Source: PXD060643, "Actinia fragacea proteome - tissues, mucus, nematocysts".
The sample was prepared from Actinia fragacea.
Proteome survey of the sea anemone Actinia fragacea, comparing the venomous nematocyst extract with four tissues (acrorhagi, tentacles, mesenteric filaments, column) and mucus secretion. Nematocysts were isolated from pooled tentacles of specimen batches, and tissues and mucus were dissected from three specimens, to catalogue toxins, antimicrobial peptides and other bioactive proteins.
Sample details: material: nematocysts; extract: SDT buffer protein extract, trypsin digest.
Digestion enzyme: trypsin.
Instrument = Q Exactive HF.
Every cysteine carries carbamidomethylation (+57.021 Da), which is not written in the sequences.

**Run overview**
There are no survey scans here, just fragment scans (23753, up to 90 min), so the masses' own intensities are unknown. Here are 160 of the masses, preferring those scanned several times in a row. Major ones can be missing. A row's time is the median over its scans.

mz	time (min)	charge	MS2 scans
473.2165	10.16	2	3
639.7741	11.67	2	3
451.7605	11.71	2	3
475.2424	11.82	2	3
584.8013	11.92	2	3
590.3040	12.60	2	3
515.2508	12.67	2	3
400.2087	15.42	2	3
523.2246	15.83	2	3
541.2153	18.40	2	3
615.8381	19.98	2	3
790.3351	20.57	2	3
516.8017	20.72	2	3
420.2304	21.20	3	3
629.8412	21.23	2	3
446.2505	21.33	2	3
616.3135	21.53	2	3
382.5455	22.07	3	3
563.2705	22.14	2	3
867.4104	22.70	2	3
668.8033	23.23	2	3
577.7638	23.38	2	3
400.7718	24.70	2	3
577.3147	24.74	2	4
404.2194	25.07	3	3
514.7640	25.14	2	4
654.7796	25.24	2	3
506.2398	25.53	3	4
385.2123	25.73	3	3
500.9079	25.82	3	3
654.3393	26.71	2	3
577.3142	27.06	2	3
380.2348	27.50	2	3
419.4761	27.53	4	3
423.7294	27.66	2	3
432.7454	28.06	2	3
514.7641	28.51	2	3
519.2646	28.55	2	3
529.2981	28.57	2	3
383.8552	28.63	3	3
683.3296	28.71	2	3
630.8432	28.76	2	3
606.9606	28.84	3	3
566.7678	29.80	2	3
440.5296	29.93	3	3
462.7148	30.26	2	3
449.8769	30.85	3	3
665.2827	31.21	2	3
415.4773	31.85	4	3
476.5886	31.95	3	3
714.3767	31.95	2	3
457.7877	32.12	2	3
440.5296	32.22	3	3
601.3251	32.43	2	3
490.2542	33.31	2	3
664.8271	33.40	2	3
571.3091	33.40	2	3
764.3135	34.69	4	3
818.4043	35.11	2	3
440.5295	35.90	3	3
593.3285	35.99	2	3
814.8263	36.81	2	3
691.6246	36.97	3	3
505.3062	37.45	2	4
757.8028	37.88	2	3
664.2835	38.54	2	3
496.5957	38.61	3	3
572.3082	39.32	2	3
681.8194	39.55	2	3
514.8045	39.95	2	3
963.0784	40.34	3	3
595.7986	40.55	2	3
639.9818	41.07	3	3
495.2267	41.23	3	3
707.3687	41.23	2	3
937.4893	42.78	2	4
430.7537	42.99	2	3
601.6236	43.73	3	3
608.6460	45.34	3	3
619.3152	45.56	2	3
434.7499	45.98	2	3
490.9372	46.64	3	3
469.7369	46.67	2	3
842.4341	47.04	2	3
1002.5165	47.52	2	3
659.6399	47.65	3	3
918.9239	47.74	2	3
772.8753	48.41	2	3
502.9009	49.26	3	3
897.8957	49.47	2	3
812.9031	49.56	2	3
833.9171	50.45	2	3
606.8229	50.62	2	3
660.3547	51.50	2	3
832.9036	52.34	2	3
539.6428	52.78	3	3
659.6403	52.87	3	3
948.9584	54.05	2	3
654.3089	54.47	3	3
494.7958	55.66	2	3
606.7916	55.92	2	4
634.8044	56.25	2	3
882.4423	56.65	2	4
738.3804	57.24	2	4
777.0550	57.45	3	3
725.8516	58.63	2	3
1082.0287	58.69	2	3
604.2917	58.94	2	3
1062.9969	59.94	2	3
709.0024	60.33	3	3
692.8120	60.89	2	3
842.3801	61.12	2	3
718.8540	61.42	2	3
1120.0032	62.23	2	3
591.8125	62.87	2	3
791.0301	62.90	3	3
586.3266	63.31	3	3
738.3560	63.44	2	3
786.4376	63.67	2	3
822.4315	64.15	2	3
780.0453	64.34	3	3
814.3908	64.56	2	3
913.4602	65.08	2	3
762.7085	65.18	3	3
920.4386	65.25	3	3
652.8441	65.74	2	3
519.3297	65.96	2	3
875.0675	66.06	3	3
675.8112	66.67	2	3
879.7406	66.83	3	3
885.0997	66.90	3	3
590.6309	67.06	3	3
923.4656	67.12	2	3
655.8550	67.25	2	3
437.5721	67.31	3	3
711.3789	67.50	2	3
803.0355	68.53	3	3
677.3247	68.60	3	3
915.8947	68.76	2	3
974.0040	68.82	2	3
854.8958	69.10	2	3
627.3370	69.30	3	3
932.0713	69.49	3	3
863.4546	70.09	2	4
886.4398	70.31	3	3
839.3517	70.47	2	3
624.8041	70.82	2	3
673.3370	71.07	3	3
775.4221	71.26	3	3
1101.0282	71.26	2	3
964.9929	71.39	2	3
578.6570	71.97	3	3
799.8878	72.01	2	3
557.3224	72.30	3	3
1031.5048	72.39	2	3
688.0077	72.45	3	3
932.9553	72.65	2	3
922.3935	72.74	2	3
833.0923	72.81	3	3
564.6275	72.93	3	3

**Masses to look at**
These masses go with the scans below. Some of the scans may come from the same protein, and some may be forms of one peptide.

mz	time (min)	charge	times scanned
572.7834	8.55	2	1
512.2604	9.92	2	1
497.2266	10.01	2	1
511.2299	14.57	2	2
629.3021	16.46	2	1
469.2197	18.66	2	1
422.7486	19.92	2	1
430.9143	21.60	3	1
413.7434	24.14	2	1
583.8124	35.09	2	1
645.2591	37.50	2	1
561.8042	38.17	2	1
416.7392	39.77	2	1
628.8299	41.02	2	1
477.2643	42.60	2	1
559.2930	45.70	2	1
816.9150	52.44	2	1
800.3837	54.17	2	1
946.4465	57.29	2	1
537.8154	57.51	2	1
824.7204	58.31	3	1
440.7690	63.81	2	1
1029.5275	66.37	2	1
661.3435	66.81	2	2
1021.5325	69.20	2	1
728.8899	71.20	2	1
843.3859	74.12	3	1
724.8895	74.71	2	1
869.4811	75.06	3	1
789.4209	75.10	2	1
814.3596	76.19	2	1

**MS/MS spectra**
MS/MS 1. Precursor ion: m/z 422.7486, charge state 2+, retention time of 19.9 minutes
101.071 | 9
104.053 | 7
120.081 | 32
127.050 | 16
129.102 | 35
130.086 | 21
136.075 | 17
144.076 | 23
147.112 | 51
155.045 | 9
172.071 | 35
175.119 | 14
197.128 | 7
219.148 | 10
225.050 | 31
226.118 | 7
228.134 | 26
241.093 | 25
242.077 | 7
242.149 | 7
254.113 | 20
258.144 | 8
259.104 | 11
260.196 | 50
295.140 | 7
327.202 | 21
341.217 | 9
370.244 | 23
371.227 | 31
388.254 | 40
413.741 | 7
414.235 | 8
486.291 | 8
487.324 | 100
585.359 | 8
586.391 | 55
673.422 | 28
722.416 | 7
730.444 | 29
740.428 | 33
Suggested sequence: NGSVVQLK
Estimated probability: 99%
Protein: Uncharacterized protein LOC116303199 (LOC116303199, A0A6P8IQL5, Actinia tenebrosa)
Annotation: 101.07 = imm Q | 129.10 = y1-18 | 130.09 = y1-17 | 144.08 = a2 | 147.11 = y1 | 155.05 = b2-17 | 172.07 = b2 | 228.13 = int(VQ) | 241.09 = b3-18 | 242.08 = b3-17 | 242.15 = int(QL) | 259.10 = b3 | 260.20 = y2 | 327.20 = int(VVQ) | 341.22 = int(VQL) | 370.24 = y3-18 | 371.23 = y3-17 | 388.25 = y3 | 413.74 = precursor-18(2+) | 414.24 = precursor-17(2+) | 487.32 = y4 | 586.39 = y5 | 673.42 = y6 | 730.44 = y7

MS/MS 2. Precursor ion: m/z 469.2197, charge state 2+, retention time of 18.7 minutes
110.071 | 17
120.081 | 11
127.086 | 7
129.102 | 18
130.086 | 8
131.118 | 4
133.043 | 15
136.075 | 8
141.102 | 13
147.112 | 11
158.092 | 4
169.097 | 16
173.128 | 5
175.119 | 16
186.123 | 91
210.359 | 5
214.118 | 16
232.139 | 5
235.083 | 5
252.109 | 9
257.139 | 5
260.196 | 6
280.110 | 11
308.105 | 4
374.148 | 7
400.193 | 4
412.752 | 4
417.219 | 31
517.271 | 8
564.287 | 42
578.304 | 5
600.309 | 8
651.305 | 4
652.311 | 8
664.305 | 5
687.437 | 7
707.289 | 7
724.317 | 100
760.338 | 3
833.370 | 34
Suggested sequence: NVCFGQGR
Estimated probability: 99%
Protein: Uncharacterized protein LOC116289639 (LOC116289639, A0A6P8HA47, Actinia tenebrosa)
Annotation: 120.08 = imm F | 133.04 = imm C(cam) | 158.09 = y1-17 | 175.12 = y1 | 186.12 = a2 | 214.12 = b2 | 232.14 = y2 | 280.11 = int(CF-28) | 308.11 = int(CF) | 374.15 = b3 | 400.19 = y4-17 | 417.22 = y4 | 564.29 = y5 | 707.29 = y6-17 | 724.32 = y6

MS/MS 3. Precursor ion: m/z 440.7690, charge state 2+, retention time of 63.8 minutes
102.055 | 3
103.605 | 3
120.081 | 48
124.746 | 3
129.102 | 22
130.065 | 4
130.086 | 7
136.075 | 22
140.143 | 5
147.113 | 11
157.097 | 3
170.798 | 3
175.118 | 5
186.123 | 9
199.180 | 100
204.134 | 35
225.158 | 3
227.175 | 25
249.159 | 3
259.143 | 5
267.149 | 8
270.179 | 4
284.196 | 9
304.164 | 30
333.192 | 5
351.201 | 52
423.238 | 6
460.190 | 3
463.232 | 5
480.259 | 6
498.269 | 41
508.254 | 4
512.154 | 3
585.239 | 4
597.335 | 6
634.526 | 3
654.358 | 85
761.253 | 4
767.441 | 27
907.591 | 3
Suggested sequence: LLGVFFGK
Estimated probability: 99%
Protein: Uncharacterized protein LOC116289639 (LOC116289639, A0A6P8HA47, Actinia tenebrosa)
Annotation: 120.08 = imm F | 129.10 = y1-18 | 130.09 = y1-17 | 147.11 = y1 | 157.10 = int(GV) | 186.12 = y2-18 | 199.18 = a2 | 204.13 = y2 | 227.18 = b2 | 270.18 = int(LGV) | 284.20 = b3 | 304.16 = int(GVF) | 333.19 = y3-18 | 351.20 = y3 | 480.26 = y4-18 | 498.27 = y4 | 597.34 = y5 | 654.36 = y6 | 767.44 = y7

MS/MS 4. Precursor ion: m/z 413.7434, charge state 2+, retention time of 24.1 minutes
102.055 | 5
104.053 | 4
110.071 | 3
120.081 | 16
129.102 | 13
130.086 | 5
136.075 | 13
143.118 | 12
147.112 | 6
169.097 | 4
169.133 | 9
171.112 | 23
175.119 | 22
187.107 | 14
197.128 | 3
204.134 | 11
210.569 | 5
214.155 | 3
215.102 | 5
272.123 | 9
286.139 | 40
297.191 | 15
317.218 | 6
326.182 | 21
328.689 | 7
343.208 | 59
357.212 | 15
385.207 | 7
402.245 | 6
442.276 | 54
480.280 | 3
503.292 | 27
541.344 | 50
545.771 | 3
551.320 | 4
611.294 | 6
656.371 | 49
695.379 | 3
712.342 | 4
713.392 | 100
Suggested sequence: LGDVVPAR
Estimated probability: 99%
Protein: Uncharacterized protein LOC116289639 (LOC116289639, A0A6P8HA47, Actinia tenebrosa)
Annotation: 143.12 = a2 | 169.10 = int(PA) | 169.13 = int(VP-28) | 171.11 = b2 | 175.12 = y1 | 187.11 = int(DV-28) | 197.13 = int(VP) | 215.10 = int(DV) | 272.12 = int(GDV) | 286.14 = b3 | 326.18 = y3-17 | 328.69 = y6(2+) | 343.21 = y3 | 357.21 = a4 | 385.21 = b4 | 442.28 = y4 | 541.34 = y5 | 656.37 = y6 | 695.38 = y7-18 | 713.39 = y7

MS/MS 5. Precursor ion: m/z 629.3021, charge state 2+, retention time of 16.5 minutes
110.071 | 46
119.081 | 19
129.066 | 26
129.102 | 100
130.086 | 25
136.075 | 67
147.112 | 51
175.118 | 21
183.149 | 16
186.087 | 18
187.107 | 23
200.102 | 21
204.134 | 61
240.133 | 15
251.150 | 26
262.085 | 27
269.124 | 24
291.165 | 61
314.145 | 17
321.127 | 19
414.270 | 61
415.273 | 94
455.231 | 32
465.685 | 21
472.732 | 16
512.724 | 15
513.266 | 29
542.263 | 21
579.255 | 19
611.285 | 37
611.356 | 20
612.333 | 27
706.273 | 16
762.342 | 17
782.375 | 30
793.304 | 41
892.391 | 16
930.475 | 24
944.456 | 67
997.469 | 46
Suggested sequence: AGANPNASNQWK
Estimated probability: 90%
Protein: Poly [ADP-ribose] polymerase tankyrase-like (LOC116301320, A0A6P8IH97, Actinia tenebrosa)
Annotation: 129.07 = b2 | 129.10 = y1-18 | 130.09 = y1-17 | 147.11 = y1 | 200.10 = b3 | 314.15 = b4 | 472.73 = y8(2+) | 579.26 = b7-17 | 944.46 = y8

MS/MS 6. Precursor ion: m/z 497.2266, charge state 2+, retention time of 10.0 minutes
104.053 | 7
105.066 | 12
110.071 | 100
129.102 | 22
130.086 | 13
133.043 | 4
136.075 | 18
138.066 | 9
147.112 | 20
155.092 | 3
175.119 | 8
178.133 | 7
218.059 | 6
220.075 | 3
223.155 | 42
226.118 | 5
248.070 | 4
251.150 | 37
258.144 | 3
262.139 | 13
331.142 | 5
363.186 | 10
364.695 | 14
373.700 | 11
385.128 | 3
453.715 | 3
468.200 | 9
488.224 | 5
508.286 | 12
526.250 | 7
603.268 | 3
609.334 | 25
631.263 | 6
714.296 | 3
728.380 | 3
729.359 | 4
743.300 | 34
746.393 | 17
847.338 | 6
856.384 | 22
Suggested sequence: HLGCYTDK
Estimated probability: 99%
Protein: Uncharacterized protein LOC116308716 (LOC116308716, A0A6P8JFB5, Actinia tenebrosa)
Annotation: 110.07 = imm H | 129.10 = y1-18 | 130.09 = y1-17 | 133.04 = imm C(cam) | 136.08 = imm Y | 147.11 = y1 | 218.06 = int(GC) | 223.16 = a2 | 251.15 = b2 | 262.14 = y2 | 331.14 = int(LGC) | 363.19 = y3 | 468.20 = b4 | 488.22 = precursor-18(2+) | 526.25 = y4 | 603.27 = a5 | 631.26 = b5 | 714.30 = b6-18 | 743.30 = y6 | 847.34 = b7 | 856.38 = y7

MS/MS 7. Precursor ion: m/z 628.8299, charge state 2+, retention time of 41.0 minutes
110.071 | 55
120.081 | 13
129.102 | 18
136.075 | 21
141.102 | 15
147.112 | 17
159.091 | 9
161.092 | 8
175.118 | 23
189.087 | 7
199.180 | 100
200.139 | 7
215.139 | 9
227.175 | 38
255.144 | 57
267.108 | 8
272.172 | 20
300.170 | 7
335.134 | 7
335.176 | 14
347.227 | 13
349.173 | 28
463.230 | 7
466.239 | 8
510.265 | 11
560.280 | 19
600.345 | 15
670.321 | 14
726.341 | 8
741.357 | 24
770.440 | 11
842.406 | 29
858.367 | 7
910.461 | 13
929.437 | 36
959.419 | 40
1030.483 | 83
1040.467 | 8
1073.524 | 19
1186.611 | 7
Suggested sequence: LLTSTACYSLK
Estimated probability: 99%
Protein: Ran GTPase-activating protein 1-like (LOC116293752, A0A6P8HWP3, Actinia tenebrosa)
Annotation: 129.10 = y1-18 | 136.08 = imm Y | 147.11 = y1 | 161.09 = int(TS-28) | 189.09 = int(TS) | 199.18 = a2 | 215.14 = int(LT) | 227.18 = b2 | 347.23 = y3 | 670.32 = y5 | 741.36 = y6 | 842.41 = y7 | 929.44 = y8 | 1030.48 = y9

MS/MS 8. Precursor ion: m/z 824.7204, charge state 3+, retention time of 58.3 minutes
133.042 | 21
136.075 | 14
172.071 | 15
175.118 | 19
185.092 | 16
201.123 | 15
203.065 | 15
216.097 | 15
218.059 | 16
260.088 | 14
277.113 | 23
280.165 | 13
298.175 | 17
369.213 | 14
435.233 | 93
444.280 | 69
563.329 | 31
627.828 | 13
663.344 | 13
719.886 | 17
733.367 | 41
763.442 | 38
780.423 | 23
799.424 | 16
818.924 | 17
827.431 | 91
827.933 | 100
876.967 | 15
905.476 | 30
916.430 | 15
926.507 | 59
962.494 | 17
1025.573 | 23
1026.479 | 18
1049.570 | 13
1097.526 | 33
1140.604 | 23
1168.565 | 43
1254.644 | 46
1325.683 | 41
Suggested sequence: SDGCENGVGGTLANDVYSLKPYR
Estimated probability: 99%
Protein: Uncharacterized protein LOC116308716 (LOC116308716, A0A6P8JFB5, Actinia tenebrosa)
Annotation: 133.04 = imm C(cam) | 136.08 = imm Y | 172.07 = int(NG) | 175.12 = y1 | 201.12 = int(SL) | 203.07 = b2 | 216.10 = int(GGT) | 218.06 = int(GC) | 260.09 = b3 | 435.23 = y3 | 563.33 = y4 | 627.83 = y10(2+) | 663.34 = y11(2+) | 719.89 = y12(2+) | 763.44 = y6 | 818.92 = y15-17(2+) | 827.43 = y15(2+) | 827.93 = y15(2+)+i | 876.97 = y16(2+) | 905.48 = y17(2+) | 926.51 = y7 | 962.49 = y18(2+) | 1025.57 = y8 | 1140.60 = y9 | 1254.64 = y10 | 1325.68 = y11

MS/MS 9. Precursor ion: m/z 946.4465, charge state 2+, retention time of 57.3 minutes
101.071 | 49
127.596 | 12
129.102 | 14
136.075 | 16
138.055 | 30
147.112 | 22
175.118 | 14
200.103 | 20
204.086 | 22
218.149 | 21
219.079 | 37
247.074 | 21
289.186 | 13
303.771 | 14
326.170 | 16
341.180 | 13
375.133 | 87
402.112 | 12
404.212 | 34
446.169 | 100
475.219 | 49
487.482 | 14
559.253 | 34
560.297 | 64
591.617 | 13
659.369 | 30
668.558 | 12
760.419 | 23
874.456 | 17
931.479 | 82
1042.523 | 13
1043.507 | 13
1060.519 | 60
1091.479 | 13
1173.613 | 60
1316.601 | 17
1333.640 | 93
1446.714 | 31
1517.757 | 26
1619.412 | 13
Suggested sequence: DMQALCLEGNTVGVDAAK
Estimated probability: 99%
Protein: Ran GTPase-activating protein 1-like (LOC116293752, A0A6P8HWP3, Actinia tenebrosa)
Annotation: 101.07 = imm Q | 129.10 = y1-18 | 147.11 = y1 | 200.10 = int(QA) | 218.15 = y2 | 219.08 = a2 | 247.07 = b2 | 289.19 = y3 | 375.13 = b3 | 404.21 = y4 | 446.17 = b4 | 559.25 = b5 | 560.30 = y6 | 659.37 = y7 | 760.42 = y8 | 874.46 = y9 | 931.48 = y10 | 1060.52 = y11 | 1173.61 = y12 | 1316.60 = y13-17 | 1333.64 = y13 | 1446.71 = y14 | 1517.76 = y15

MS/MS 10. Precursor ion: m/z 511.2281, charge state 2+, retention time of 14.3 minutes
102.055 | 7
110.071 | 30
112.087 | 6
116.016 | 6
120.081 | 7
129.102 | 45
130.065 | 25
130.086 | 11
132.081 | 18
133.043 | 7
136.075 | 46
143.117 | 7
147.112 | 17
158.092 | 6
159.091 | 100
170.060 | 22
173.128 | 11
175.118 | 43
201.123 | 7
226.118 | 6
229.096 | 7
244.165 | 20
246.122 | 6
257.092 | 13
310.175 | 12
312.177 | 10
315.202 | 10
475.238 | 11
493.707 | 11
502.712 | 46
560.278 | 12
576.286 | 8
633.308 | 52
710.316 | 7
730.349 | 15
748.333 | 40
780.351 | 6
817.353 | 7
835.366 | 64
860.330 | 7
Suggested sequence: WSDGTYHR
Estimated probability: 99%
Protein: Uncharacterized protein LOC116303199 (LOC116303199, A0A6P8IQL5, Actinia tenebrosa)
Annotation: 110.07 = imm H | 112.09 = imm R-17 | 136.08 = imm Y | 158.09 = y1-17 | 159.09 = imm W | 175.12 = y1 | 246.12 = a2 | 312.18 = y2 | 475.24 = y3 | 502.71 = precursor-17(2+) | 576.29 = y4 | 633.31 = y5 | 748.33 = y6 | 817.35 = y7-18 | 835.37 = y7

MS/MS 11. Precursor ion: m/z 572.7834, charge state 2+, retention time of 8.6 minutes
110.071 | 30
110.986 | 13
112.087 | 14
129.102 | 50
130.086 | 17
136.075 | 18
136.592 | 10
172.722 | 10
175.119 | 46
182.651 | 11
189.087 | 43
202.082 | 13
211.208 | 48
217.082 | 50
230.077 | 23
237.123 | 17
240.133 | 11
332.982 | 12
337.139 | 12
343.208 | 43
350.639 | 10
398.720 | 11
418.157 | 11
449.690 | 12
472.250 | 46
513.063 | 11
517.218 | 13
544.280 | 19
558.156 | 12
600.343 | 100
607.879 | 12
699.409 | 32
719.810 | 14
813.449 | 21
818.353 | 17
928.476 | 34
Suggested sequence: SEDNVKEPAR
Estimated probability: 99%
Protein: Uncharacterized protein LOC116289639 (LOC116289639, A0A6P8HA47, Actinia tenebrosa)
Annotation: 112.09 = imm R-17 | 175.12 = y1 | 189.09 = a2 | 202.08 = int(DN-28) | 217.08 = b2 | 230.08 = int(DN) | 343.21 = y3 | 398.72 = y7-17(2+) | 472.25 = y4 | 600.34 = y5 | 699.41 = y6 | 813.45 = y7 | 928.48 = y8

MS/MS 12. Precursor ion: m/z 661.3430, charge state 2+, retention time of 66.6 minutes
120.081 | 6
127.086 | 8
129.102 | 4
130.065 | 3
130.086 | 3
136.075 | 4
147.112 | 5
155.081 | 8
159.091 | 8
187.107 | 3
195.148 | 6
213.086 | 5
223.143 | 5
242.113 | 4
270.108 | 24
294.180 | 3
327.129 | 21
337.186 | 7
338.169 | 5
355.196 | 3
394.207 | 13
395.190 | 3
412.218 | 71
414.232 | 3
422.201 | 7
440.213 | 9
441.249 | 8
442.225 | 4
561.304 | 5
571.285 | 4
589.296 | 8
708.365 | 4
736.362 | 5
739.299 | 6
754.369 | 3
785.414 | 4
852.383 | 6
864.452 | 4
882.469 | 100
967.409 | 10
Suggested sequence: GPDGIPGSSLFFK
Estimated probability: 99%
Protein: Uncharacterized protein LOC116289639 (LOC116289639, A0A6P8HA47, Actinia tenebrosa)
Annotation: 120.08 = imm F | 127.09 = a2 | 129.10 = y1-18 | 130.09 = y1-17 | 147.11 = y1 | 155.08 = b2 | 213.09 = int(PD) | 242.11 = a3 | 270.11 = b3 | 294.18 = y2 | 327.13 = b4 | 355.20 = int(IPGS) | 412.22 = a5 | 422.20 = b5-18 | 440.21 = b5 | 441.25 = y3 | 442.23 = int(PGSSL) | 589.30 = int(PGSSLF) | 785.41 = y7 | 864.45 = y8-18 | 882.47 = y8

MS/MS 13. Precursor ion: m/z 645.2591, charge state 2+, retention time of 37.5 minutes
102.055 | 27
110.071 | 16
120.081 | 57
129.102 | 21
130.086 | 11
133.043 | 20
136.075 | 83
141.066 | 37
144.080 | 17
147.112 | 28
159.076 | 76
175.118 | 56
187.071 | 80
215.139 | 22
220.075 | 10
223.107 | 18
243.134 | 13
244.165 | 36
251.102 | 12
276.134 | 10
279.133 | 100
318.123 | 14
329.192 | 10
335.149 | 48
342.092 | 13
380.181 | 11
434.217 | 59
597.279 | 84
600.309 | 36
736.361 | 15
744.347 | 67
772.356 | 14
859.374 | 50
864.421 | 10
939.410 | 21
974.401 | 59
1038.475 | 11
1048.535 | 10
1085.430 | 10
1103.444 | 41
Suggested sequence: GEEDDFYVCR
Estimated probability: 99%
Protein: Poly [ADP-ribose] polymerase tankyrase-like (LOC116301320, A0A6P8IH97, Actinia tenebrosa)
Annotation: 102.06 = imm E | 120.08 = imm F | 133.04 = imm C(cam) | 136.08 = imm Y | 159.08 = a2 | 175.12 = y1 | 187.07 = b2 | 318.12 = y2-17 | 335.15 = y2 | 434.22 = y3 | 597.28 = y4 | 744.35 = y5 | 859.37 = y6 | 974.40 = y7 | 1085.43 = y8-18 | 1103.44 = y8

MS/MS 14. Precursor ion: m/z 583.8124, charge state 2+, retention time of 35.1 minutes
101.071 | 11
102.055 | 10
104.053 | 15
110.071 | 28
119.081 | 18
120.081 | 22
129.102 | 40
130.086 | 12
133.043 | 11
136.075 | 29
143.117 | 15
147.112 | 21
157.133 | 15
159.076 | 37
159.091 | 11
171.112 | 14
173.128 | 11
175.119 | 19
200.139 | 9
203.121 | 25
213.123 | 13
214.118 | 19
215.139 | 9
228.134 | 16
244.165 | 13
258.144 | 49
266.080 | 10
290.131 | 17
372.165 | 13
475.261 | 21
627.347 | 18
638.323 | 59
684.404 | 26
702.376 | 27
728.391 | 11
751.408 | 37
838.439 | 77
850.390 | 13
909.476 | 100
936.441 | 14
Suggested sequence: TGVASLYVNSR
Estimated probability: 99%
Protein: Uncharacterized protein LOC116289639 (LOC116289639, A0A6P8HA47, Actinia tenebrosa)
Annotation: 136.08 = imm Y | 143.12 = int(VA-28) | 159.08 = b2 | 171.11 = int(VA) | 175.12 = y1 | 214.12 = int(VN) | 228.13 = int(GVA) | 258.14 = b3 | 475.26 = y4 | 638.32 = y5 | 751.41 = y6 | 838.44 = y7 | 909.48 = y8

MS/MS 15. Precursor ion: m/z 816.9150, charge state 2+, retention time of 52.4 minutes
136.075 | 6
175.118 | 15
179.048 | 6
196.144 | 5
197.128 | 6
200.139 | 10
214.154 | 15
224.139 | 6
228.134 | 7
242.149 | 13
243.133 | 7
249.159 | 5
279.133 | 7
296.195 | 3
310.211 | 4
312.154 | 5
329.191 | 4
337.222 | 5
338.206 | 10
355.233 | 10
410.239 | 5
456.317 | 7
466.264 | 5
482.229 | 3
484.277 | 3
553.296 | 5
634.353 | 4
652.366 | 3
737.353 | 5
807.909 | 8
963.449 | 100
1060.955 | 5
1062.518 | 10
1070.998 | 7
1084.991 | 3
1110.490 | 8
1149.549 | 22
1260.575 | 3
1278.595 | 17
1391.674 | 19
Suggested sequence: QLLESVPEYNVADR
Estimated probability: 99%
Protein: Poly [ADP-ribose] polymerase tankyrase-like (LOC116301320, A0A6P8IH97, Actinia tenebrosa)
Annotation: 136.08 = imm Y | 175.12 = y1 | 197.13 = int(VP) | 214.15 = a2 | 224.14 = b2-18 | 242.15 = b2 | 243.13 = int(LE) | 337.22 = b3-18 | 338.21 = b3-17 | 355.23 = b3 | 466.26 = b4-18 | 482.23 = y8(2+) | 484.28 = b4 | 553.30 = b5-18 | 652.37 = b6-18 | 737.35 = y6 | 807.91 = precursor-18(2+) | 963.45 = y8 | 1062.52 = y9 | 1149.55 = y10 | 1260.58 = y11-18 | 1278.60 = y11 | 1391.67 = y12

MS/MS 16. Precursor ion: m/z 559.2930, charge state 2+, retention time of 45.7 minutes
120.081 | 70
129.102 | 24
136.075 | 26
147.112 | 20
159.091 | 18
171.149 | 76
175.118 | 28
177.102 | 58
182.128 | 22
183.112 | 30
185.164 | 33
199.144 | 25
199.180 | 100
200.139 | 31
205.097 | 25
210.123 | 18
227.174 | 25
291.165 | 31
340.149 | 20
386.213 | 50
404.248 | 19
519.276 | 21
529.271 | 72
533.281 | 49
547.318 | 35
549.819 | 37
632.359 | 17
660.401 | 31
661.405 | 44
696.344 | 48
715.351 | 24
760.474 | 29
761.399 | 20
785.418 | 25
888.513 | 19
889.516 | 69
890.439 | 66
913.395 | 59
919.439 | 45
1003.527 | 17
Suggested sequence: VVGFWPNGNK
Estimated probability: 90%
Protein: Uncharacterized protein LOC116303199 (LOC116303199, A0A6P8IQL5, Actinia tenebrosa)
Annotation: 120.08 = imm F | 129.10 = y1-18 | 147.11 = y1 | 159.09 = imm W | 171.15 = a2 | 199.14 = b2 | 529.27 = y5 | 715.35 = y6 | 919.44 = y8

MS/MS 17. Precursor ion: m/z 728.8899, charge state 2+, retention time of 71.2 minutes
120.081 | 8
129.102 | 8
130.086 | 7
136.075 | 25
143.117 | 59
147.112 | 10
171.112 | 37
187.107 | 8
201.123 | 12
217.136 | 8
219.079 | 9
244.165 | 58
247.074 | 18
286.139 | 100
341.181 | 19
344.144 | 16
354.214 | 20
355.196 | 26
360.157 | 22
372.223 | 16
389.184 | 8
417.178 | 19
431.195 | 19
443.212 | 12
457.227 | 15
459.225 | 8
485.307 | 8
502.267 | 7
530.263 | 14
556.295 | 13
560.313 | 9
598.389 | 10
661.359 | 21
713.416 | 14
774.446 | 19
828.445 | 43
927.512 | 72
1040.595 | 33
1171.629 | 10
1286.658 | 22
Suggested sequence: AVDMLVDDLIQPK
Estimated probability: 99%
Protein: Poly [ADP-ribose] polymerase tankyrase-like (LOC116301320, A0A6P8IH97, Actinia tenebrosa)
Annotation: 129.10 = y1-18 | 130.09 = y1-17 | 143.12 = a2 | 147.11 = y1 | 171.11 = b2 | 219.08 = int(DM-28) | 244.17 = y2 | 247.07 = int(DM) | 286.14 = b3 | 344.14 = int(DDL) | 354.21 = y3-18 | 355.20 = y3-17 | 360.16 = int(DML) | 372.22 = y3 | 389.18 = a4 | 417.18 = b4 | 443.21 = int(LVDD) | 457.23 = int(DDLI) | 459.23 = int(VDML) | 485.31 = y4 | 502.27 = a5 | 530.26 = b5 | 598.39 = y5 | 713.42 = y6 | 828.45 = y7 | 927.51 = y8 | 1040.60 = y9 | 1171.63 = y10 | 1286.66 = y11

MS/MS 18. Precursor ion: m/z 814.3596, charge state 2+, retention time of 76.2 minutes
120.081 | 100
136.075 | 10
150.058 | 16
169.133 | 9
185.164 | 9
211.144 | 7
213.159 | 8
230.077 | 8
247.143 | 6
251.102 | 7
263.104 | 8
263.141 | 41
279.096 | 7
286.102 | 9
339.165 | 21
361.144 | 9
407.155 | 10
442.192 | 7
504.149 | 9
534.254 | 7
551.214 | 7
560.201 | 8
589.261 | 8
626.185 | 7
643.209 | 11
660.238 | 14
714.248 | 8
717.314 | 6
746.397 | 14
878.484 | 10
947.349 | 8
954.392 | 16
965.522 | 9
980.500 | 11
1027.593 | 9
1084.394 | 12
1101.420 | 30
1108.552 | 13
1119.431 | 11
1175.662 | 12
Suggested sequence: DNNCGVATDATFVIM
Estimated probability: 99%
Protein: Digestive cysteine proteinase 2-like (LOC116287294, A0A6P8H074, Actinia tenebrosa)
Annotation: 120.08 = imm F | 150.06 = y1 | 185.16 = int(VI-28) | 213.16 = int(VI) | 230.08 = b2 | 247.14 = int(FV) | 263.14 = y2 | 504.15 = b4 | 643.21 = b6-17 | 660.24 = b6 | 714.25 = b7-17 | 947.35 = b9 | 1101.42 = b11-18 | 1119.43 = b11

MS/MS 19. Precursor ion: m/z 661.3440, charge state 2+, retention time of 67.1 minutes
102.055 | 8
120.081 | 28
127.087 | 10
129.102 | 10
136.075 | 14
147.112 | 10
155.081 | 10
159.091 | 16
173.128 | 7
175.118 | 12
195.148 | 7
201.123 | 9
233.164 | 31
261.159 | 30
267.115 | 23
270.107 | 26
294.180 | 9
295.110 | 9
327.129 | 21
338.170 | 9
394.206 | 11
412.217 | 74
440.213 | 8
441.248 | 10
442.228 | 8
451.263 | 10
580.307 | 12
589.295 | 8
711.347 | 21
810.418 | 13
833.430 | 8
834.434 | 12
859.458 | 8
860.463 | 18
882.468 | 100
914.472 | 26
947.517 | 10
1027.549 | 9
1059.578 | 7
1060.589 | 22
The same precursor as scan 12. Recurring here: scan 12's b2, b3, b4, b5, y1, y2, y3 and y8.
Suggested sequence: GPDGIPGSSLFFK
Estimated probability: 99%
Protein: Uncharacterized protein LOC116289639 (LOC116289639, A0A6P8HA47, Actinia tenebrosa)
Annotation: 120.08 = imm F | 127.09 = a2 | 129.10 = y1-18 | 147.11 = y1 | 155.08 = b2 | 270.11 = b3 | 294.18 = y2 | 327.13 = b4 | 412.22 = a5 | 440.21 = b5 | 441.25 = y3 | 442.23 = int(PGSSL) | 589.30 = int(PGSSLF) | 882.47 = y8

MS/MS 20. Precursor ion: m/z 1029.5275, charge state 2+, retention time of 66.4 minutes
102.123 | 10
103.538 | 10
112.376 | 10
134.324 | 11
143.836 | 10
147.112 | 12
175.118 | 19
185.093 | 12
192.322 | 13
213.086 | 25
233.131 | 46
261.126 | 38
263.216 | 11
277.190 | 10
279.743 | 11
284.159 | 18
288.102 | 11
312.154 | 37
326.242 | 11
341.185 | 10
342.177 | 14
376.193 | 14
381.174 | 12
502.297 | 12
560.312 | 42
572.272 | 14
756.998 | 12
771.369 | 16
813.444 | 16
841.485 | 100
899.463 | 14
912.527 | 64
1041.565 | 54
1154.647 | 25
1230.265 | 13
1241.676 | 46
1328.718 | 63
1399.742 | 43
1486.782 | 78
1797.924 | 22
Suggested sequence: M[Oxidation]LPDVSASSLEAPAIAINSR
Estimated probability: 99%
Protein: Uncharacterized protein LOC116303199 (LOC116303199, A0A6P8IQL5, Actinia tenebrosa)
Annotation: 175.12 = y1 | 185.09 = int(PD-28) | 213.09 = int(PD) | 233.13 = a2 | 261.13 = b2 | 312.15 = int(PDV) | 376.19 = y3 | 560.31 = y5 | 572.27 = b5 | 841.49 = y8 | 899.46 = y18(2+) | 912.53 = y9 | 1041.57 = y10 | 1154.65 = y11 | 1241.68 = y12 | 1328.72 = y13 | 1399.74 = y14 | 1486.78 = y15 | 1797.92 = y18

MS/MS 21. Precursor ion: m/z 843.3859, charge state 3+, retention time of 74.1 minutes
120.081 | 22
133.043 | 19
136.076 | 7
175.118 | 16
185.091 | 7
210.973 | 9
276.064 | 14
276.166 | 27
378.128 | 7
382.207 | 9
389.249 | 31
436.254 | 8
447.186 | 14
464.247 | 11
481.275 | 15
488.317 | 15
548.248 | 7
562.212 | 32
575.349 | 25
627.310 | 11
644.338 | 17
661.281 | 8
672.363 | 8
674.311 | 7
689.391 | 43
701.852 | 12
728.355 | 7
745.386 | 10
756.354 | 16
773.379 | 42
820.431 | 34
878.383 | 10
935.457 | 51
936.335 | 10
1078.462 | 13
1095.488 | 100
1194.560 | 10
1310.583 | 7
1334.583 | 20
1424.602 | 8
Suggested sequence: VGPNLYEPSFDDVCDMNSVITR
Estimated probability: 99%
Protein: Poly [ADP-ribose] polymerase tankyrase-like (LOC116301320, A0A6P8IH97, Actinia tenebrosa)
Annotation: 120.08 = imm F | 133.04 = imm C(cam) | 136.08 = imm Y | 175.12 = y1 | 185.09 = int(PS) | 276.06 = int(CD) | 276.17 = y2 | 378.13 = int(FDD) | 382.21 = int(GPNL) | 389.25 = y3 | 447.19 = int(PSFD) | 464.25 = b5-17 | 481.28 = b5 | 488.32 = y4 | 548.25 = y9(2+) | 562.21 = int(PSFDD) | 575.35 = y5 | 627.31 = b6-17 | 644.34 = b6 | 661.28 = int(PSFDDV) | 672.36 = y6-17 | 689.39 = y6 | 745.39 = a7 | 756.35 = b7-17 | 773.38 = b7 | 820.43 = y7 | 878.38 = y15(2+) | 935.46 = y8 | 1078.46 = y9-17 | 1095.49 = y9 | 1194.56 = y10 | 1334.58 = b12 | 1424.60 = y12

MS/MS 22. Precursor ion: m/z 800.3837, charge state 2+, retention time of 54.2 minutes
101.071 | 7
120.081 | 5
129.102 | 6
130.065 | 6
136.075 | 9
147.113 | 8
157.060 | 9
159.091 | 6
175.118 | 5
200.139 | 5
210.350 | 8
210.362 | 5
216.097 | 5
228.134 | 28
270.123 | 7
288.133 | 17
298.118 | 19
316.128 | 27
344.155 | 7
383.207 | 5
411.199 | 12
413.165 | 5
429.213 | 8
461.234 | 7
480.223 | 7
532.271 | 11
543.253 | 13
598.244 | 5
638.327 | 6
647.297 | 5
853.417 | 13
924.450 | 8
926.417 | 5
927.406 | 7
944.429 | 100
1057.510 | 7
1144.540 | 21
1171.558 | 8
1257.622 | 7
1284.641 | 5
Suggested sequence: EWLNIPAEDANAEK
Estimated probability: 99%
Protein: Poly [ADP-ribose] polymerase tankyrase-like (LOC116301320, A0A6P8IH97, Actinia tenebrosa)
Annotation: 129.10 = y1-18 | 147.11 = y1 | 159.09 = imm W | 200.14 = int(LN-28) | 228.13 = int(LN) | 288.13 = a2 | 298.12 = b2-18 | 316.13 = b2 | 411.20 = b3-18 | 413.17 = int(PAED) | 429.21 = b3 | 461.23 = y4 | 532.27 = y5 | 543.25 = b4 | 598.24 = int(PAEDAN) | 638.33 = b5-18 | 647.30 = y6 | 926.42 = y9-18 | 927.41 = y9-17 | 944.43 = y9 | 1057.51 = y10 | 1171.56 = y11 | 1284.64 = y12

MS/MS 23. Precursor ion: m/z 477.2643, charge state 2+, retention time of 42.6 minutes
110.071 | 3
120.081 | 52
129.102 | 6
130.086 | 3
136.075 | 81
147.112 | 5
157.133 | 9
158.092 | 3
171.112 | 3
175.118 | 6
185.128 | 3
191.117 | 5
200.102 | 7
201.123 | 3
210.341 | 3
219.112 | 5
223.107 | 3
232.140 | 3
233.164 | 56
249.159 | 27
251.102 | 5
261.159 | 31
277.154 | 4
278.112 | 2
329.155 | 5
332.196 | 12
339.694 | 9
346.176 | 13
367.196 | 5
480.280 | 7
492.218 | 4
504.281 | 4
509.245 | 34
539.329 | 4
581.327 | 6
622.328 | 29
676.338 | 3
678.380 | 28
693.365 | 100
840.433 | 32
Suggested sequence: IFAIYNGR
Estimated probability: 99%
Protein: Uncharacterized protein LOC116289639 (LOC116289639, A0A6P8HA47, Actinia tenebrosa)
Annotation: 120.08 = imm F | 136.08 = imm Y | 157.13 = int(AI-28) | 158.09 = y1-17 | 175.12 = y1 | 185.13 = int(AI) | 191.12 = int(FA-28) | 219.11 = int(FA) | 232.14 = y2 | 233.16 = a2 | 249.16 = int(IY-28) | 261.16 = b2 | 277.15 = int(IY) | 278.11 = int(YN) | 329.16 = y3-17 | 332.20 = b3 | 492.22 = y4-17 | 509.25 = y4 | 622.33 = y5 | 676.34 = y6-17 | 693.37 = y6 | 840.43 = y7

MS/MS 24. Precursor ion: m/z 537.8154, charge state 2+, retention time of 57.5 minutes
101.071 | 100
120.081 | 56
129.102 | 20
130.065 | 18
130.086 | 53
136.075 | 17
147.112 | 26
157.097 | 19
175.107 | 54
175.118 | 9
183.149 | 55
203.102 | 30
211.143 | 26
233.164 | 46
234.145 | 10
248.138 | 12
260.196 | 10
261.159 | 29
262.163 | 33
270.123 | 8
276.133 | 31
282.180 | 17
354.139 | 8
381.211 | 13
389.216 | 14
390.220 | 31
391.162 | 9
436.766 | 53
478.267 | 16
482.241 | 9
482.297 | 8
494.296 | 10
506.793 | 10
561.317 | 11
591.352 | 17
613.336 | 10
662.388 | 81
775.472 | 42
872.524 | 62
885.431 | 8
Suggested sequence: TTPLALSMLK
Estimated probability: 99%
Protein: Poly [ADP-ribose] polymerase tankyrase-like (LOC116301320, A0A6P8IH97, Actinia tenebrosa)
Annotation: 129.10 = y1-18 | 130.09 = y1-17 | 147.11 = y1 | 175.11 = a2 | 183.15 = int(PL-28) | 203.10 = b2 | 211.14 = int(PL) | 260.20 = y2 | 282.18 = int(PLA) | 436.77 = y8(2+) | 478.27 = y4 | 482.30 = int(PLALS) | 591.35 = y5 | 613.34 = int(PLALSM) | 662.39 = y6 | 775.47 = y7 | 872.52 = y8

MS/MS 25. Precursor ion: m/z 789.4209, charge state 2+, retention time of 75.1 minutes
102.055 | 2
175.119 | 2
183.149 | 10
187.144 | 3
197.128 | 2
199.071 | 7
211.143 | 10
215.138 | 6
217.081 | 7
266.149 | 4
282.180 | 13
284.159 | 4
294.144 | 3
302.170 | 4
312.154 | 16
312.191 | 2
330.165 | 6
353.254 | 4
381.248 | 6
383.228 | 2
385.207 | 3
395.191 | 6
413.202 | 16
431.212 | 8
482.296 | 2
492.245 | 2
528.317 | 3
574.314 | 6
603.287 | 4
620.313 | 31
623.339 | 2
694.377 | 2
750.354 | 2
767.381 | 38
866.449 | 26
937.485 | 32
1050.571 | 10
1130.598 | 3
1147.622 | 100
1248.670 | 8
Suggested sequence: ESLTPLAVFPFNSR
Estimated probability: 99%
Protein: Uncharacterized protein LOC116289639 (LOC116289639, A0A6P8HA47, Actinia tenebrosa)
Annotation: 102.06 = a1 | 175.12 = y1 | 183.15 = int(PL-28) | 187.14 = int(LT-28) | 197.13 = int(LT-18) | 199.07 = b2-18 | 211.14 = int(PL) | 215.14 = int(LT) | 217.08 = b2 | 282.18 = int(PLA) | 302.17 = a3 | 312.15 = b3-18 | 312.19 = int(LTP) | 330.17 = b3 | 381.25 = int(PLAV) | 383.23 = int(TPLA) | 413.20 = b4-18 | 431.21 = b4 | 528.32 = int(PLAVF) | 574.31 = y10(2+) | 603.29 = y5-17 | 620.31 = y5 | 623.34 = b6-18 | 694.38 = b7-18 | 750.35 = y6-17 | 767.38 = y6 | 866.45 = y7 | 937.49 = y8 | 1050.57 = y9 | 1130.60 = y10-17 | 1147.62 = y10 | 1248.67 = y11

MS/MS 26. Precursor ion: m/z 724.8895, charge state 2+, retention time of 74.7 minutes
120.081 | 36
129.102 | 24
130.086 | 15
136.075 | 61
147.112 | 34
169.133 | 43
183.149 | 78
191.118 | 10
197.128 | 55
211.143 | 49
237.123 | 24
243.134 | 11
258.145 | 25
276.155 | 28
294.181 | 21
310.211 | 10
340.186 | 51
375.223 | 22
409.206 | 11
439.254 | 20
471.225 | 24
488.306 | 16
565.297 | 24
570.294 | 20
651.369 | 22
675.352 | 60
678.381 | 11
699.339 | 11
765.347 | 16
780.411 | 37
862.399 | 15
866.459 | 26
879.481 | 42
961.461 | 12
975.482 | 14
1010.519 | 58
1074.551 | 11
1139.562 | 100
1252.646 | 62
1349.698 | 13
Suggested sequence: VPLEMVEYLVEK
Estimated probability: 99%
Protein: Poly [ADP-ribose] polymerase tankyrase-like (LOC116301320, A0A6P8IH97, Actinia tenebrosa)
Annotation: 129.10 = y1-18 | 130.09 = y1-17 | 136.08 = imm Y | 147.11 = y1 | 169.13 = a2 | 183.15 = int(PL-28) | 197.13 = b2 | 211.14 = int(PL) | 243.13 = int(LE) | 258.15 = y2-18 | 276.16 = y2 | 310.21 = b3 | 340.19 = int(PLE) | 375.22 = y3 | 439.25 = b4 | 471.23 = int(PLEM) | 488.31 = y4 | 570.29 = b5 | 651.37 = y5 | 675.35 = y11(2+) | 699.34 = int(PLEMVE) | 780.41 = y6 | 879.48 = y7 | 961.46 = b8 | 1010.52 = y8 | 1074.55 = b9 | 1139.56 = y9 | 1252.65 = y10 | 1349.70 = y11

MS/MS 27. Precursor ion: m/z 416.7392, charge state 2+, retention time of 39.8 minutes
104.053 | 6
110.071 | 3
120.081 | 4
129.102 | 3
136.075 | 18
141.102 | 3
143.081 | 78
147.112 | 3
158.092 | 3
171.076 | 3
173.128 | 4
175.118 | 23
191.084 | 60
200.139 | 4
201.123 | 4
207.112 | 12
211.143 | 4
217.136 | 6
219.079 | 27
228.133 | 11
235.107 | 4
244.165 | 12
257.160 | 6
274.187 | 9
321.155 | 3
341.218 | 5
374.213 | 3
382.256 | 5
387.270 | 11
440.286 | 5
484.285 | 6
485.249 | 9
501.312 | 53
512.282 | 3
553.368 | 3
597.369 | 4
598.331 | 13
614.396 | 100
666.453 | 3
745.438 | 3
Suggested sequence: SMLNIVR
Estimated probability: 99%
Protein: Uncharacterized protein LOC116289639 (LOC116289639, A0A6P8HA47, Actinia tenebrosa)
Annotation: 104.05 = imm M | 158.09 = y1-17 | 175.12 = y1 | 191.08 = a2 | 200.14 = int(LN-28) | 219.08 = b2 | 228.13 = int(LN) | 257.16 = y2-17 | 274.19 = y2 | 341.22 = int(LNI) | 387.27 = y3 | 440.29 = int(LNIV) | 484.29 = y4-17 | 501.31 = y4 | 597.37 = y5-17 | 614.40 = y5 | 745.44 = y6

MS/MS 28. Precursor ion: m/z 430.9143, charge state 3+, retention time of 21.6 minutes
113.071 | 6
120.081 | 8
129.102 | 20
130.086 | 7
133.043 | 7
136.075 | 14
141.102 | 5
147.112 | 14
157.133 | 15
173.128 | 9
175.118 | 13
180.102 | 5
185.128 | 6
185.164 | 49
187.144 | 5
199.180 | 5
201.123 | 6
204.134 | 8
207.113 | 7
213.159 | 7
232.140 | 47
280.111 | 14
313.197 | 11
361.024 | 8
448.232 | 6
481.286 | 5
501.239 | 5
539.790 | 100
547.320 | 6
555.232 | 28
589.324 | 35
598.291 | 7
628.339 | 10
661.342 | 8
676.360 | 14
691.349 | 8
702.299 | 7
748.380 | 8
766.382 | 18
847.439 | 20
Suggested sequence: LVGVRPAPGPDGR
Estimated probability: 99%
Protein: Uncharacterized protein LOC116289639 (LOC116289639, A0A6P8HA47, Actinia tenebrosa)
Annotation: 175.12 = y1 | 185.16 = a2 | 213.16 = b2 | 232.14 = y2 | 313.20 = int(GVR) | 501.24 = y5 | 539.79 = y11(2+) | 589.32 = y12(2+) | 598.29 = y6 | 766.38 = y8

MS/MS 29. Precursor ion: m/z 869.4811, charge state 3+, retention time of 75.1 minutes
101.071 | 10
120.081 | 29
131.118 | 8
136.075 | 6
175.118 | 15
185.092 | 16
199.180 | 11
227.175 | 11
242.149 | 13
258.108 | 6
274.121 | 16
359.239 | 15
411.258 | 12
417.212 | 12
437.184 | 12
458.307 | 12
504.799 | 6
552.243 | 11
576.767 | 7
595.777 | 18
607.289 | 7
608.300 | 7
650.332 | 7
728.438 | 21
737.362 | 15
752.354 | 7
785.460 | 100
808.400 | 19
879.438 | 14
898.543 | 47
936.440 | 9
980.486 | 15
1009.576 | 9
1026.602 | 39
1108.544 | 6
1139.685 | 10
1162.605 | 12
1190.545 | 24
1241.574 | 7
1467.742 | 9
Suggested sequence: LLPSPGPATEAQFSAIQLGGNVVALR
Estimated probability: 90%
Protein: Uncharacterized protein LOC116303199 (LOC116303199, A0A6P8IQL5, Actinia tenebrosa)
Annotation: 101.07 = imm Q | 120.08 = imm F | 175.12 = y1 | 185.09 = int(PS) | 199.18 = a2 | 227.18 = b2 | 242.15 = int(IQ) | 359.24 = y3 | 411.26 = b4 | 458.31 = y4 | 728.44 = y7 | 785.46 = y8 | 898.54 = y9 | 1009.58 = y10-17 | 1026.60 = y10 | 1139.69 = y11 | 1162.61 = b12 | 1467.74 = b15
Probable second peptide in the scan: LCYVALDFEQEMQTAASSSSLEK [z=3] - 274.12 = b2 | 437.18 = b3 | 607.29 = b5 | 650.33 = y6 | 737.36 = y7 | 808.40 = y8 | 879.44 = y9 | 980.49 = y10 | 1108.54 = y11

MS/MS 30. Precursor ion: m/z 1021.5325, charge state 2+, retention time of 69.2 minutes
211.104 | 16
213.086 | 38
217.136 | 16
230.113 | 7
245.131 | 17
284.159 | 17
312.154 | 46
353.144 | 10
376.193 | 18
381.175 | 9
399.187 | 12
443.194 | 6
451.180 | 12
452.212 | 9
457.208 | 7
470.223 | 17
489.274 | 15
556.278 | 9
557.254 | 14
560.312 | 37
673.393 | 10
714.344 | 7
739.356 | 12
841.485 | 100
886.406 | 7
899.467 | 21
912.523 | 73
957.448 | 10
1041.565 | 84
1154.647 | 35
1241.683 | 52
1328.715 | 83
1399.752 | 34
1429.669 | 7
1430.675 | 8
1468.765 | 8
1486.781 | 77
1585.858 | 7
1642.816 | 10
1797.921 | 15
Relative to scan 20, the neutral mass is about 15.99 Da lighter. Shared peaks include scan 20's y10, y11, y12, y13, y14, y15, y18 and y18(2+). Moved by the same mass: that scan's b2 to 245.13, b5 to 556.28.
Suggested sequence: MLPDVSASSLEAPAIAINSR
Estimated probability: 99%
Protein: Uncharacterized protein LOC116303199 (LOC116303199, A0A6P8IQL5, Actinia tenebrosa)
Annotation: 213.09 = int(PD) | 217.14 = a2 | 245.13 = b2 | 312.15 = int(PDV) | 376.19 = y3 | 399.19 = int(PDVS) | 457.21 = b4 | 470.22 = int(PDVSA) | 489.27 = y4 | 556.28 = b5 | 557.25 = int(PDVSAS) | 560.31 = y5 | 673.39 = y6 | 714.34 = b7 | 841.49 = y8 | 899.47 = y18(2+) | 912.52 = y9 | 1041.57 = y10 | 1154.65 = y11 | 1241.68 = y12 | 1328.72 = y13 | 1399.75 = y14 | 1468.77 = y15-18 | 1486.78 = y15 | 1585.86 = y16 | 1797.92 = y18

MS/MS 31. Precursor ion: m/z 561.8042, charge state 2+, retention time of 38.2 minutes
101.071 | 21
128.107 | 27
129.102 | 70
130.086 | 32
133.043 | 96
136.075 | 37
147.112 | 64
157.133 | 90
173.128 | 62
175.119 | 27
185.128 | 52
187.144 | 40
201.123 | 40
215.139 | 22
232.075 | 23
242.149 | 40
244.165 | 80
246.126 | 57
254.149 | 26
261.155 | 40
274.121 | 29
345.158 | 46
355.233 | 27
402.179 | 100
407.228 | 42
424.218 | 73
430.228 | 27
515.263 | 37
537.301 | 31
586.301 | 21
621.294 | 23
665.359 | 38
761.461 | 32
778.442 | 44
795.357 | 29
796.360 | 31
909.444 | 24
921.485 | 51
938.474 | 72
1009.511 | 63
Suggested sequence: IACLQIYNK
Estimated probability: 99%
Protein: Uncharacterized protein LOC116289639 (LOC116289639, A0A6P8HA47, Actinia tenebrosa)
Annotation: 101.07 = imm Q | 129.10 = y1-18 | 130.09 = y1-17 | 133.04 = imm C(cam) | 136.08 = imm Y | 147.11 = y1 | 157.13 = a2 | 185.13 = b2 | 261.16 = y2 | 345.16 = b3 | 355.23 = int(LQI) | 402.18 = int(CLQ) | 424.22 = y3 | 515.26 = int(CLQI) | 537.30 = y4 | 586.30 = b5 | 665.36 = y5 | 778.44 = y6 | 938.47 = y7 | 1009.51 = y8

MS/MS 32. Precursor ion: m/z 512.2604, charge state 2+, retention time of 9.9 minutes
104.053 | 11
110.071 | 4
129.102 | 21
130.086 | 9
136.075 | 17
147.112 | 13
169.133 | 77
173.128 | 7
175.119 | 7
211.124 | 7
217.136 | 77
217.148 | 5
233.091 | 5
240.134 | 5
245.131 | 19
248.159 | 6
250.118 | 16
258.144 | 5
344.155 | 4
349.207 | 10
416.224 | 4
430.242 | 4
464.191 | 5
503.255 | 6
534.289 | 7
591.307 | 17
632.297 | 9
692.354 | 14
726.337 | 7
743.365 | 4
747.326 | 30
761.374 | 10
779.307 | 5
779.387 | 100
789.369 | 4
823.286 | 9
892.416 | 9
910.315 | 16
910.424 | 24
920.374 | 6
Suggested sequence: IMSTGGQTTK
Estimated probability: 99%
Protein: Uncharacterized protein LOC116289639 (LOC116289639, A0A6P8HA47, Actinia tenebrosa)
Annotation: 104.05 = imm M | 129.10 = y1-18 | 130.09 = y1-17 | 147.11 = y1 | 217.14 = a2 | 245.13 = b2 | 248.16 = y2 | 344.16 = int(TGGQ) | 349.21 = y3 | 503.26 = precursor-18(2+) | 534.29 = y5 | 591.31 = y6 | 692.35 = y7 | 761.37 = y8-18 | 779.39 = y8 | 892.42 = y9-18 | 910.42 = y9

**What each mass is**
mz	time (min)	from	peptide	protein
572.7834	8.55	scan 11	SEDNVKEPAR	Uncharacterized protein LOC116289639 (A0A6P8HA47)
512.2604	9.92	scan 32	IMSTGGQTTK	Uncharacterized protein LOC116289639 (A0A6P8HA47)
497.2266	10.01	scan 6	HLGCYTDK	Uncharacterized protein LOC116308716 (A0A6P8JFB5)
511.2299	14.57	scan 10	WSDGTYHR	Uncharacterized protein LOC116303199 (A0A6P8IQL5)
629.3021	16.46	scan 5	AGANPNASNQWK	Poly [ADP-ribose] polymerase tankyrase-like (A0A6P8IH97)
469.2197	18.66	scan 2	NVCFGQGR	Uncharacterized protein LOC116289639 (A0A6P8HA47)
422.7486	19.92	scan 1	NGSVVQLK	Uncharacterized protein LOC116303199 (A0A6P8IQL5)
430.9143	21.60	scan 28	LVGVRPAPGPDGR	Uncharacterized protein LOC116289639 (A0A6P8HA47)
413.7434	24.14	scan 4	LGDVVPAR	Uncharacterized protein LOC116289639 (A0A6P8HA47)
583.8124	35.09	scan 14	TGVASLYVNSR	Uncharacterized protein LOC116289639 (A0A6P8HA47)
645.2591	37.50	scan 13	GEEDDFYVCR	Poly [ADP-ribose] polymerase tankyrase-like (A0A6P8IH97)
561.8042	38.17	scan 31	IACLQIYNK	Uncharacterized protein LOC116289639 (A0A6P8HA47)
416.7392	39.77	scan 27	SMLNIVR	Uncharacterized protein LOC116289639 (A0A6P8HA47)
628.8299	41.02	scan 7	LLTSTACYSLK	Ran GTPase-activating protein 1-like (A0A6P8HWP3)
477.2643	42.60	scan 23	IFAIYNGR	Uncharacterized protein LOC116289639 (A0A6P8HA47)
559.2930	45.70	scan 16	VVGFWPNGNK	Uncharacterized protein LOC116303199 (A0A6P8IQL5)
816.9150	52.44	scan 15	QLLESVPEYNVADR	Poly [ADP-ribose] polymerase tankyrase-like (A0A6P8IH97)
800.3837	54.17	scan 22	EWLNIPAEDANAEK	Poly [ADP-ribose] polymerase tankyrase-like (A0A6P8IH97)
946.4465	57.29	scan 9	DMQALCLEGNTVGVDAAK	Ran GTPase-activating protein 1-like (A0A6P8HWP3)
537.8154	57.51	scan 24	TTPLALSMLK	Poly [ADP-ribose] polymerase tankyrase-like (A0A6P8IH97)
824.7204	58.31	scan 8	SDGCENGVGGTLANDVYSLKPYR	Uncharacterized protein LOC116308716 (A0A6P8JFB5)
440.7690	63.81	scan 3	LLGVFFGK	Uncharacterized protein LOC116289639 (A0A6P8HA47)
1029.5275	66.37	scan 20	M[Oxidation]LPDVSASSLEAPAIAINSR	Uncharacterized protein LOC116303199 (A0A6P8IQL5)
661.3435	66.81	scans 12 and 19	GPDGIPGSSLFFK	Uncharacterized protein LOC116289639 (A0A6P8HA47)
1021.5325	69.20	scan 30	MLPDVSASSLEAPAIAINSR	Uncharacterized protein LOC116303199 (A0A6P8IQL5)
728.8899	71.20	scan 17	AVDMLVDDLIQPK	Poly [ADP-ribose] polymerase tankyrase-like (A0A6P8IH97)
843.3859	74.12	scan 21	VGPNLYEPSFDDVCDMNSVITR	Poly [ADP-ribose] polymerase tankyrase-like (A0A6P8IH97)
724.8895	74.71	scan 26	VPLEMVEYLVEK	Poly [ADP-ribose] polymerase tankyrase-like (A0A6P8IH97)
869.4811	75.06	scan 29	LLPSPGPATEAQFSAIQLGGNVVALR	Uncharacterized protein LOC116303199 (A0A6P8IQL5)
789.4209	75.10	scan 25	ESLTPLAVFPFNSR	Uncharacterized protein LOC116289639 (A0A6P8HA47)
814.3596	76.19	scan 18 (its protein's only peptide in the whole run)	DNNCGVATDATFVIM	Digestive cysteine proteinase 2-like (A0A6P8H074) (rests on one peptide)

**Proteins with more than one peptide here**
- Scans 1, 10, 16, 20, 29 and 30: 5 peptides of Uncharacterized protein LOC116303199 (LOC116303199, A0A6P8IQL5, Actinia tenebrosa). These scans cover residues 14-21, 60-67, 161-180, 239-248 and 521-546 of its 734 residues.
- Scans 2, 3, 4, 11, 12, 14, 19, 23, 25, 27, 28, 31 and 32: 12 peptides of Uncharacterized protein LOC116289639 (LOC116289639, A0A6P8HA47, Actinia tenebrosa). These scans cover residues 3645-3665, 3758-3768, 4077-4090, 4106-4118, 4263-4271, 4283-4290, 4426-4435, 4670-4676, 4739-4746, 4763-4770 and 5962-5971 of its 6100 residues.
- Scans 5, 13, 15, 17, 21, 22, 24 and 26: 8 peptides of Poly [ADP-ribose] polymerase tankyrase-like (LOC116301320, A0A6P8IH97, Actinia tenebrosa). These scans cover residues 142-151, 171-192, 392-404, 475-486, 579-592, 803-824 and 910-923 of its 973 residues.
- Scans 6 and 8: 2 peptides of Uncharacterized protein LOC116308716 (LOC116308716, A0A6P8JFB5, Actinia tenebrosa). These scans cover residues 32-39 and 187-209 of its 296 residues.
- Scans 7 and 9: 2 peptides of Ran GTPase-activating protein 1-like (LOC116293752, A0A6P8HWP3, Actinia tenebrosa). These scans cover residues 59-76 and 144-154 of its 592 residues.